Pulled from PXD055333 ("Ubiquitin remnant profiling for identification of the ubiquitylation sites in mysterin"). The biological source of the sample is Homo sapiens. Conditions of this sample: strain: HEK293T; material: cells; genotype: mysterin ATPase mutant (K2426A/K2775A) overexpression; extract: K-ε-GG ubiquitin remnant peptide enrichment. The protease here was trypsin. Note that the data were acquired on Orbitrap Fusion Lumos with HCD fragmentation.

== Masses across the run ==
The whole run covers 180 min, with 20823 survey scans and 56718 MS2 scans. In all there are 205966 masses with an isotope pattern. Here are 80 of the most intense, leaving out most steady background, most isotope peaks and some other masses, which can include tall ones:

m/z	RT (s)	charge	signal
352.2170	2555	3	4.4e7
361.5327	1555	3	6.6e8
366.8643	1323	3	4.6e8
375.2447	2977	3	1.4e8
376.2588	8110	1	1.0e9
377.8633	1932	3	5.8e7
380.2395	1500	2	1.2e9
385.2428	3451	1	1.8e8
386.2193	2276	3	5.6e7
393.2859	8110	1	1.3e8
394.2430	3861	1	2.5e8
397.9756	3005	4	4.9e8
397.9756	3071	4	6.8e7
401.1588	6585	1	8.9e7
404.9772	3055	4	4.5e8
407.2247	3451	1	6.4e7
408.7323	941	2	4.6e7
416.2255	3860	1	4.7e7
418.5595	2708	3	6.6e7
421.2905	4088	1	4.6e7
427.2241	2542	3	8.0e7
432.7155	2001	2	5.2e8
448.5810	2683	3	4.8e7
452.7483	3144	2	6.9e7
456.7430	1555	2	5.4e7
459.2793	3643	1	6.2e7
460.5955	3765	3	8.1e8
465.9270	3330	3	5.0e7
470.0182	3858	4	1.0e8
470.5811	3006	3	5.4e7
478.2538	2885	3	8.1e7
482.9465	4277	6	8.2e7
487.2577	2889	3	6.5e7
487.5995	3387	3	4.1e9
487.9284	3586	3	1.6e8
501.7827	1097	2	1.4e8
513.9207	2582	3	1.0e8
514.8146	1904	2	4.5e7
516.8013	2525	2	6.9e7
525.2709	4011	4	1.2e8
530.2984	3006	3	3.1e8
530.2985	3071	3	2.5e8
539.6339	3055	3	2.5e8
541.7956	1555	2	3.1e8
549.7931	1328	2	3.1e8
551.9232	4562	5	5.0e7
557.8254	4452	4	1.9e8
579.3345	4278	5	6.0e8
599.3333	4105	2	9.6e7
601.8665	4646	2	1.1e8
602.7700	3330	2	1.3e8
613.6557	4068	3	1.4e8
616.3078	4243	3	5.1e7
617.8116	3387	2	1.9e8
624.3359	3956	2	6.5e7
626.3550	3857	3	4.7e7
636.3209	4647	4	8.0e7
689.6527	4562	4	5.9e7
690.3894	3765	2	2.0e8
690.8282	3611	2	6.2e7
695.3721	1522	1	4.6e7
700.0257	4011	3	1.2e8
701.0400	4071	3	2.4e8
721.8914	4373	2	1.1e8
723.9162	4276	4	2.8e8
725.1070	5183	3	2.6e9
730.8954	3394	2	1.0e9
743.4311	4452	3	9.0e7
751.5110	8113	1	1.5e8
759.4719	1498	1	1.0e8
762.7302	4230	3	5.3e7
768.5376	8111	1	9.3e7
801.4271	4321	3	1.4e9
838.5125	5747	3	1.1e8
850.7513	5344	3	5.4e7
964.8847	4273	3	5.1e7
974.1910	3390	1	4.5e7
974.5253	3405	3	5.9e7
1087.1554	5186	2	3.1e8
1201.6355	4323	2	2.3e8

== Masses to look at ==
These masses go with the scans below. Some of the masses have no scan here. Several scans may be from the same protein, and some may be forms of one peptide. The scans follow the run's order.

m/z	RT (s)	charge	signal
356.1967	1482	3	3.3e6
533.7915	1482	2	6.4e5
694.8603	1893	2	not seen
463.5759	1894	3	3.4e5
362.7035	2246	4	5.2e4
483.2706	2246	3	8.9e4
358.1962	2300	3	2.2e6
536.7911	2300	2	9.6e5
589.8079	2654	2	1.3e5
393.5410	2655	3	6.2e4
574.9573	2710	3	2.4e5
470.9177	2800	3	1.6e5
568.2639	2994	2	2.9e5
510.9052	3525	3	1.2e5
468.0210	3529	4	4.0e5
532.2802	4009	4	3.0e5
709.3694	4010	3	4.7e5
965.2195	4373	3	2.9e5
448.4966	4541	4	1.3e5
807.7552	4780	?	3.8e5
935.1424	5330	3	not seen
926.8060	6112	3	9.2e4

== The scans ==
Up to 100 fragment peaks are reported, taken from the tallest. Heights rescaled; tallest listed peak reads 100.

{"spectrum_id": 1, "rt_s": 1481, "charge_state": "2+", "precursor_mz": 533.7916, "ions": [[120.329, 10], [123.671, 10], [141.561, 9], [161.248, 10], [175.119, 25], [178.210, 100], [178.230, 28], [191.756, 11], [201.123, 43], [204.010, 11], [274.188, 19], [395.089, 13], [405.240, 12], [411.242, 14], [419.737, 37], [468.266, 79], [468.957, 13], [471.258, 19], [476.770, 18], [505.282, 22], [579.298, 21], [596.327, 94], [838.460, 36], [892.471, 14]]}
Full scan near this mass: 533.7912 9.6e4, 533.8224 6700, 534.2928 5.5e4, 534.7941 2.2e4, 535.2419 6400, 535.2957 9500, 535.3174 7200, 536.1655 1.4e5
First choice: DLK[+114.0429]QGHVR
Reliability: very strong, 99%
Alternatives: nothing close
From: Angiomotin (AMOT, Q4VCS5)
Identified fragments:
mz,ion
175.119,y1
201.123,a2
274.188,y2
411.242,y3
419.737,y6++
468.266,y4
471.258,b3
579.298,y5-NH3
596.327,y5
838.460,y6
892.471,b7

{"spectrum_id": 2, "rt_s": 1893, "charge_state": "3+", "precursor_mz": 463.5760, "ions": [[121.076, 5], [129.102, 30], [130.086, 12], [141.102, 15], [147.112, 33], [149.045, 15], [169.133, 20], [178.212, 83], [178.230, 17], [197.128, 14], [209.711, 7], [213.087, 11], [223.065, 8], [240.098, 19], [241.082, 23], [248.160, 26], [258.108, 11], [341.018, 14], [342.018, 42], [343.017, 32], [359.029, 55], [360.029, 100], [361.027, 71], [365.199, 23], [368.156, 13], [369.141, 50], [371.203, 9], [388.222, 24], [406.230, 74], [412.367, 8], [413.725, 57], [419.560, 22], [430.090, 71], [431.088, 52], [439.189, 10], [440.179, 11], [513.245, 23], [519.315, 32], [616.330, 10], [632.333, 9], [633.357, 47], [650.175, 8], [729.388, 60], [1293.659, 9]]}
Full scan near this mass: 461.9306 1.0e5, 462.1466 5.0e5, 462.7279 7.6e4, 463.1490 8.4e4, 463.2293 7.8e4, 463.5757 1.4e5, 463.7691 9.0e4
First choice: QEQAGK[+114.0429]NLGTTK
Reliability: very strong, 99%
Alternatives: nothing close
From: Adenylosuccinate synthetase isozyme 2 (ADSS2, P30520)
Identified fragments:
mz,ion
129.102,y1-H2O
130.086,y1-NH3
147.112,y1
240.098,b2-H2O
241.082,b2-NH3
248.160,y2
258.108,b2
368.156,b3-H2O
369.141,b3-NH3
371.203,internal AGK[+114.0429]
388.222,y4-H2O
406.230,y4
439.189,b4-H2O
440.179,b4-NH3
519.315,y5
616.330,y6-NH3
633.357,y6

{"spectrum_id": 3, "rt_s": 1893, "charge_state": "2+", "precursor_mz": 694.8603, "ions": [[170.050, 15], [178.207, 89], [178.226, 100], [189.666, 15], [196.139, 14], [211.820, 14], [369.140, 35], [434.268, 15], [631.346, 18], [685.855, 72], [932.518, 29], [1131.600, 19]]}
First choice: QEQAGK[+114.0429]NLGTTK
Reliability: weak, 45%
Alternatives: QEQAGKNLGTTK[+114.0429] (very weak, 15%)
The doubt is over which residue is modified.
From: Adenylosuccinate synthetase isozyme 2 (ADSS2, P30520), if the peptide is right
Identified fragments for the leading candidate:
mz,ion
369.140,b3-NH3
685.855,prec-H2O++
932.518,y8
1131.600,y10

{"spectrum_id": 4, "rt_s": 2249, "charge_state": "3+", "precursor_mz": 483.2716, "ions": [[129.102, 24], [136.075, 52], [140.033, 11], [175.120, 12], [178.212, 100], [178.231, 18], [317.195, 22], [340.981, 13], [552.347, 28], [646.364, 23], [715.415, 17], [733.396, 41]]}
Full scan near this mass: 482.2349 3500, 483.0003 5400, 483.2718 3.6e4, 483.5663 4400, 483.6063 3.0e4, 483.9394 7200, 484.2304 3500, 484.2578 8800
First choice: KGIGPVYSSK[+114.0429]AAR
Reliability: strong, 90%
Alternatives: nothing close
From: Adenylosuccinate synthetase isozyme 2 (ADSS2, P30520)
Identified fragments:
mz,ion
136.075,immonium Y
175.120,y1
317.195,y3
552.347,b6
646.364,y5
715.415,b7
733.396,y6

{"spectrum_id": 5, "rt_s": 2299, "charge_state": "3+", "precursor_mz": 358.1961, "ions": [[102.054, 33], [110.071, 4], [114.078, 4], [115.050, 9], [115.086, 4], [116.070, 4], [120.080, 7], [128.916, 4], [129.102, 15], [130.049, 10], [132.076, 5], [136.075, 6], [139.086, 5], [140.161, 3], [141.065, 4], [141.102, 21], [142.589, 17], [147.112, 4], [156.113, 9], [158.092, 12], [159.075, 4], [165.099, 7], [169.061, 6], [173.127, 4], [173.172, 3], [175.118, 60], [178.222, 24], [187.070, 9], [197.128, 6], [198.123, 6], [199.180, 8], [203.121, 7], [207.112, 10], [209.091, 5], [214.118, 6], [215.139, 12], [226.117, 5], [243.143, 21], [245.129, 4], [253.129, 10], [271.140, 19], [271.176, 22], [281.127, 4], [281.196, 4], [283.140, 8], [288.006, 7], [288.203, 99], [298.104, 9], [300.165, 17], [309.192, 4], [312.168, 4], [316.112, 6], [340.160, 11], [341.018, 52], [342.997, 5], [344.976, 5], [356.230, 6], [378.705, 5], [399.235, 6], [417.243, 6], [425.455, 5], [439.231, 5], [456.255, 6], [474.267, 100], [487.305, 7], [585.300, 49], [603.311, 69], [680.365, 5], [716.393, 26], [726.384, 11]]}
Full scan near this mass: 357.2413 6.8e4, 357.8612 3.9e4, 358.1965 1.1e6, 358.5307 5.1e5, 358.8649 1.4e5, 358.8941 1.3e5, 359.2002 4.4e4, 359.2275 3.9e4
First choice: NK[+114.0429]LEGEIR
Reliability: very strong, 99%
Alternatives: nothing close
From: Angiomotin (AMOT, Q4VCS5) (or a close relative)
Identified fragments:
mz,ion
102.054,immonium E
158.092,y1-NH3
159.075,internal EG-CO
169.061,internal EG-H2O
175.118,y1
187.070,internal EG
271.176,y2-NH3
288.203,y2
298.104,internal EGE-H2O
300.165,b4++
316.112,internal EGE
340.160,b2-NH3
356.230,internal K[+114.0429]L
399.235,y3-H2O
417.243,y3
456.255,y4-H2O
474.267,y4
585.300,y5-H2O
603.311,y5
716.393,y6

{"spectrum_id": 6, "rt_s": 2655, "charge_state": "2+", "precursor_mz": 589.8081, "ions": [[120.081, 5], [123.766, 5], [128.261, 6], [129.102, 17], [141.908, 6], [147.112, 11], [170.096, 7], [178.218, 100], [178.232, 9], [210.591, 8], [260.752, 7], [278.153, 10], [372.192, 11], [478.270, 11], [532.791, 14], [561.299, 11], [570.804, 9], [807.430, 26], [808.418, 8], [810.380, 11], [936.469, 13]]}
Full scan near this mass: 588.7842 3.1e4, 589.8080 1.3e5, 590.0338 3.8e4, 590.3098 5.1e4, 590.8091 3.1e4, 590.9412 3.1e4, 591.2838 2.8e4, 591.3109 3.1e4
First choice: K[+114.0429]EESISLMK
Reliability: very strong, 99%
Alternatives: nothing close
From: Structural maintenance of chromosomes protein 3 (SMC3, Q9UQE7)
Identified fragments:
mz,ion
129.102,y1-H2O
147.112,y1
278.153,y2
372.192,b2
478.270,y4
807.430,y7
936.469,y8

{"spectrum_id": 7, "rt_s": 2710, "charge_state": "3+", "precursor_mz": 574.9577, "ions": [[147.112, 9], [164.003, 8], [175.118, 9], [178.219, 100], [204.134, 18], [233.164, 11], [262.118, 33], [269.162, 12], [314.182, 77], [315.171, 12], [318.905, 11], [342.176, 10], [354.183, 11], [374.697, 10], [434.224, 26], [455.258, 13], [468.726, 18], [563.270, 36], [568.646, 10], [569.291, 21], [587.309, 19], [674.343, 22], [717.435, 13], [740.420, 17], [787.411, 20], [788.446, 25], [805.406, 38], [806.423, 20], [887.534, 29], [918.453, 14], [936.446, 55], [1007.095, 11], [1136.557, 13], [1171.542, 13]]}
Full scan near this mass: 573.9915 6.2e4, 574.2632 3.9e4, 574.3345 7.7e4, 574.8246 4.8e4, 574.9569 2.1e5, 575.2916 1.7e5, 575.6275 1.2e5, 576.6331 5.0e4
First choice: KEESISLMK[+114.0429]ETEGK
Reliability: very strong, 99%
Alternatives: nothing close
From: Structural maintenance of chromosomes protein 3 (SMC3, Q9UQE7)
Identified fragments:
mz,ion
147.112,y1
204.134,y2
315.171,y3-H2O
434.224,y4
468.726,y7++
563.270,y5
569.291,prec-NH3+++
587.309,b5
674.343,b6
787.411,b7
805.406,y6
918.453,b8
936.446,y7
1136.557,y9

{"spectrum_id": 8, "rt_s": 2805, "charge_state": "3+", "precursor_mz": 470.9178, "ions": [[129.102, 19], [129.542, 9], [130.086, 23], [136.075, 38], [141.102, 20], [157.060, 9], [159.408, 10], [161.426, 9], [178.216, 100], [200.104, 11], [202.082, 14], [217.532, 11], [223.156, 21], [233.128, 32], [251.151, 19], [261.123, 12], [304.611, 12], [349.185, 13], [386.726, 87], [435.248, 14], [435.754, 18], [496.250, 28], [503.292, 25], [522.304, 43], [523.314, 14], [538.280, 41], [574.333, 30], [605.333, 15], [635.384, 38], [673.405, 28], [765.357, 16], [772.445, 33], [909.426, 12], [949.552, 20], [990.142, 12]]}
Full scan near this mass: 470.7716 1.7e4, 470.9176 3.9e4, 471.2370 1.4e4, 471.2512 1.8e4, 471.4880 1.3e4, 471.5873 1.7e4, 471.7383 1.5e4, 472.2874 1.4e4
First choice: SNPYYIVK[+114.0429]QGK
Reliability: moderate, 80%
Alternatives: SNPYYIVKQGK[+114.0429] (very weak, 10%)
The doubt is over which residue is modified.
From: Structural maintenance of chromosomes protein 3 (SMC3, Q9UQE7)
Identified fragments for the leading candidate:
mz,ion
129.102,y1-H2O
130.086,y1-NH3
136.075,immonium Y
202.082,b2
574.333,y4
605.333,y9++
673.405,y5
949.552,y7

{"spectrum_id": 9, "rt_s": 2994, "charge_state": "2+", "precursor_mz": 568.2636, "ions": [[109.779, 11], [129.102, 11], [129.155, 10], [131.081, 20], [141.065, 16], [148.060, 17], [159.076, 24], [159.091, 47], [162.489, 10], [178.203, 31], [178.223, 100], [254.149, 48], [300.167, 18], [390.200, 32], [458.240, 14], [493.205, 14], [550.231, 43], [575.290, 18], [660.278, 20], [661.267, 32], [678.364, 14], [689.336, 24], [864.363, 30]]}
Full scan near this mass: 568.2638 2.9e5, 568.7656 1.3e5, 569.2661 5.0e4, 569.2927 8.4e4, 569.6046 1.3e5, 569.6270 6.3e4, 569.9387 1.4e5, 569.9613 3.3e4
First choice: GTLWQC[+57.0215]K[+114.0429]E
Reliability: very strong, 99%
Alternatives: nothing close
From: tRNA (guanine(6)-N(2))-methyltransferase THUMP3 (THUMPD3, Q9BV44)
Identified fragments:
mz,ion
131.081,a2
141.065,b2-H2O
148.060,y1
159.076,b2
159.091,immonium W
254.149,b3-H2O
390.200,y2
458.240,b4
550.231,y3
660.278,y4-H2O
661.267,y4-NH3
864.363,y5

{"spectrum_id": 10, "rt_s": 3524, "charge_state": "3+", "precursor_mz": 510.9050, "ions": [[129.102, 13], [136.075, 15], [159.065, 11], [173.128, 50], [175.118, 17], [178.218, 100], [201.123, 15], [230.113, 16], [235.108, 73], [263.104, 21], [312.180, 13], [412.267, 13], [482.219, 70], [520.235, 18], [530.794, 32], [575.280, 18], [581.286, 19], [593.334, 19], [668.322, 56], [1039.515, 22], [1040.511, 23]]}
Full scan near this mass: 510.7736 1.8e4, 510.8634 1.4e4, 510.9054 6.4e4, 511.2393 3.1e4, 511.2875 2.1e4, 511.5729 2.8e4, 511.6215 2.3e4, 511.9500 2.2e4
First choice: DFTQEK[+114.0429]SVFC[+57.0215]R
Reliability: very strong, 99%
Alternatives: nothing close
From: Period circadian protein homolog 1 (PER1, O15534)
Identified fragments:
mz,ion
175.118,y1
230.113,internal TQ
235.108,a2
263.104,b2
482.219,y3
575.280,y8-H2O++
581.286,y4
668.322,y5
1039.515,y7
1040.511,y7 isotope

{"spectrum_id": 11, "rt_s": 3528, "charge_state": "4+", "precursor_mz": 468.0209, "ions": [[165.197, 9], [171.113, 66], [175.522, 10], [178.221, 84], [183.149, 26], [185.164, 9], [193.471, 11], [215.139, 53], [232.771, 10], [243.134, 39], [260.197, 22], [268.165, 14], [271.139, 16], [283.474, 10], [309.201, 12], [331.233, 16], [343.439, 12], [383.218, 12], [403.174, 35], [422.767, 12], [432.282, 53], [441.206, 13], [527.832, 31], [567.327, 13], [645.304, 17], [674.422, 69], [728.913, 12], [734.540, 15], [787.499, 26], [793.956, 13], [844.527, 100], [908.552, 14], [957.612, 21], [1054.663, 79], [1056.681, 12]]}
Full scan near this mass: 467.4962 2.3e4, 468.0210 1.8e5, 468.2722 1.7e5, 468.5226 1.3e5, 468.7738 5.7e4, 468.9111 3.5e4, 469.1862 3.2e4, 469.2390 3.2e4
First choice: unassigned

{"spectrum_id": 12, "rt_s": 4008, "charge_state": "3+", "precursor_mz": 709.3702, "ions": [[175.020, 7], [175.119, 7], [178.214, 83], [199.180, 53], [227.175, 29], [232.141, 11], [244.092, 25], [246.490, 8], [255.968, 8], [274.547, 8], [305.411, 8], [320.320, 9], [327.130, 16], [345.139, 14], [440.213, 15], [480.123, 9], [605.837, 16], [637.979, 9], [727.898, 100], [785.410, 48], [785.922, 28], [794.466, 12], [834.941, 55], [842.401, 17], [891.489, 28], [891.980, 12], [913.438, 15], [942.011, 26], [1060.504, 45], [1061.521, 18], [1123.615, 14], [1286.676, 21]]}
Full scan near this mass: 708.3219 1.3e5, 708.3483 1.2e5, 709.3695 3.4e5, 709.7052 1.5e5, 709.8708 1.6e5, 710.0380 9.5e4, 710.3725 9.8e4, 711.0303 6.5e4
First choice: DQTIVDPFSSK[+114.0429]HNVIVGR
Reliability: very strong, 99%
Alternatives: nothing close
From: Structural maintenance of chromosomes protein 3 (SMC3, Q9UQE7)
Identified fragments:
mz,ion
175.119,y1
232.141,y2
244.092,b2
327.130,b3-H2O
345.139,b3
440.213,b4-H2O
605.837,y10++
727.898,y12++
785.410,y13++
794.466,y7
834.941,y14++
891.489,y15++
942.011,y16++

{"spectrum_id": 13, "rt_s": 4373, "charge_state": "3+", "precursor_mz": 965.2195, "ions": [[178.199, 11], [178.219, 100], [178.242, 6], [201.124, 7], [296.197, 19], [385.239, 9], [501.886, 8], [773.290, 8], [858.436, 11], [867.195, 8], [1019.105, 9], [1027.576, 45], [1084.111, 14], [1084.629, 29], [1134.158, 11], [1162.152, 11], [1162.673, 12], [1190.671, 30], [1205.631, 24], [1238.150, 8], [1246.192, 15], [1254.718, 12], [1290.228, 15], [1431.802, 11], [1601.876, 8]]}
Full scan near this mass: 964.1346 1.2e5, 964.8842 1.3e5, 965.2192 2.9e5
First choice: no confident match

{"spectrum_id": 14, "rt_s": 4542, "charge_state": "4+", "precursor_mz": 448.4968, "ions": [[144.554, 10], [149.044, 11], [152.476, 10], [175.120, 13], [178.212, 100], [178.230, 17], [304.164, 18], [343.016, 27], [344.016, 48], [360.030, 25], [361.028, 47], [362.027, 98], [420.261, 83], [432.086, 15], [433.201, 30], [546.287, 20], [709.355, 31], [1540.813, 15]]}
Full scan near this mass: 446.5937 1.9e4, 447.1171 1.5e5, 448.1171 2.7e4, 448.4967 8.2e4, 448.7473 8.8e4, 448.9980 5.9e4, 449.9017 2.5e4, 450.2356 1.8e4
First choice: EK[+114.0429]INELLKYIEER
Reliability: weak, 60%
Alternatives: EKINELLK[+114.0429]YIEER (very weak, 30%)
The doubt is over which residue is modified.
From: Structural maintenance of chromosomes protein 3 (SMC3, Q9UQE7)
Identified fragments for the leading candidate:
mz,ion
175.120,y1
304.164,y2
433.201,y3
546.287,y4
709.355,y5

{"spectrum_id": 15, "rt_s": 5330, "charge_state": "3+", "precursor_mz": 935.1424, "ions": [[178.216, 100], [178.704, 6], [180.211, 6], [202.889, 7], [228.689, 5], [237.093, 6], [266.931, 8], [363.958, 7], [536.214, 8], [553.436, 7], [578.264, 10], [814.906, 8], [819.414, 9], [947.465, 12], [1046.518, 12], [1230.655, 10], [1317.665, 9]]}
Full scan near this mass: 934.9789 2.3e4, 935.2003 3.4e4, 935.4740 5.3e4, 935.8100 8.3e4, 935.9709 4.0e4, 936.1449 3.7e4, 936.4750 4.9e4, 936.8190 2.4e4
First choice: [-17.0265]-QVYVDKVEK[+114.0429]MQQALVQLQAAC[+57.0215]EK
Reliability: weak, 45%
Alternatives: [-17.0265]-QVYVDK[+114.0429]VEKMQQALVQLQAAC[+57.0215]EK (weak, 40%)
The doubt is over which residue is modified.
From: Angiomotin (AMOT, Q4VCS5)
Identified fragments for the leading candidate:
mz,ion
578.264,y5
819.414,y7
947.465,y8
1046.518,y9
1230.655,y11
1317.665,b10

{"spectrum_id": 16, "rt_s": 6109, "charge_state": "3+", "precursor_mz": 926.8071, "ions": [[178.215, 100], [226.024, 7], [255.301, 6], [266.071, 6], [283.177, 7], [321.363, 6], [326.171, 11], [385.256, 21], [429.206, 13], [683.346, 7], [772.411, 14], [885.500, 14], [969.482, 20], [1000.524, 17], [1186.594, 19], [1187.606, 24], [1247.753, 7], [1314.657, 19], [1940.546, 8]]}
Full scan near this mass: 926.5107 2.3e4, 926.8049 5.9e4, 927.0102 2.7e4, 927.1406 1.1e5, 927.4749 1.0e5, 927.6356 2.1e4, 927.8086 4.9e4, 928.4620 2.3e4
First choice: EGK[+114.0429]PSWGLPIDAVQWDIC[+57.0215]NLPLR
Reliability: strong, 90%
Alternatives: nothing close
From: tRNA (guanine(6)-N(2))-methyltransferase THUMP3 (THUMPD3, Q9BV44)
Identified fragments:
mz,ion
326.171,internal PID
385.256,y3
429.206,b3
683.346,b12++
772.411,y6
885.500,y7
969.482,b8
1000.524,y8
1186.594,y9
1187.606,y9 isotope
1314.657,y10

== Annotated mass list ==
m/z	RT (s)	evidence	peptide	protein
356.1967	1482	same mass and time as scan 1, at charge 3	DLK[+114.0429]QGHVR	AMOT
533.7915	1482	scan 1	DLK[+114.0429]QGHVR	AMOT
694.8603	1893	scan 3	QEQAGK[+114.0429]NLGTTK (only a guess)	ADSS2, if the peptide is right
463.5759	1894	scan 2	QEQAGK[+114.0429]NLGTTK	ADSS2
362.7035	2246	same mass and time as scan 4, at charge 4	KGIGPVYSSK[+114.0429]AAR	ADSS2
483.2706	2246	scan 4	KGIGPVYSSK[+114.0429]AAR	ADSS2
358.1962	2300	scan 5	NK[+114.0429]LEGEIR	AMOT (or a close relative)
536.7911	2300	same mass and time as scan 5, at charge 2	NK[+114.0429]LEGEIR	AMOT (or a close relative)
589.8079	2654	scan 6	K[+114.0429]EESISLMK	SMC3
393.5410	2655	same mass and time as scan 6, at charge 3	K[+114.0429]EESISLMK	SMC3
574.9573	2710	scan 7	KEESISLMK[+114.0429]ETEGK	SMC3
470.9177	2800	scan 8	SNPYYIVK[+114.0429]QGK (site uncertain)	SMC3
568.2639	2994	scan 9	GTLWQC[+57.0215]K[+114.0429]E	THUMPD3
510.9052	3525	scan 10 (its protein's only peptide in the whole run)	DFTQEK[+114.0429]SVFC[+57.0215]R	PER1 (rests on one peptide)
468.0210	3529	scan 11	no label	-
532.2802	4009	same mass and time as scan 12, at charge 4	DQTIVDPFSSK[+114.0429]HNVIVGR	SMC3
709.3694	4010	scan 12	DQTIVDPFSSK[+114.0429]HNVIVGR	SMC3
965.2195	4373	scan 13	no label	-
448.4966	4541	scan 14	EK[+114.0429]INELLKYIEER (site uncertain)	SMC3
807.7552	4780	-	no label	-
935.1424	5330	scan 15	[-17.0265]-QVYVDKVEK[+114.0429]MQQALVQLQAAC[+57.0215]EK (site uncertain)	AMOT
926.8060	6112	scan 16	EGK[+114.0429]PSWGLPIDAVQWDIC[+57.0215]NLPLR	THUMPD3

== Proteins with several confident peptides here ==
- Scans 1, 5 and 15: 3 peptides of Angiomotin (AMOT, Q4VCS5). These scans cover residues 165-172, 495-502 and 597-619 of its 1084 residues. 1 of the peptides could also come from a close relative.
- Scans 2 and 4: 2 peptides of Adenylosuccinate synthetase isozyme 2 (ADSS2, P30520). These scans cover residues 152-176 of its 456 residues. Scan 3 may belong here too.
- Scans 6, 7, 8, 12 and 14: 5 peptides of Structural maintenance of chromosomes protein 3 (SMC3, Q9UQE7). These scans cover residues 16-33, 133-143, 172-185 and 187-199 of its 1217 residues.
- Scans 9 and 16: 2 peptides of tRNA (guanine(6)-N(2))-methyltransferase THUMP3 (THUMPD3, Q9BV44). These scans cover residues 374-396 and 500-507 of its 507 residues.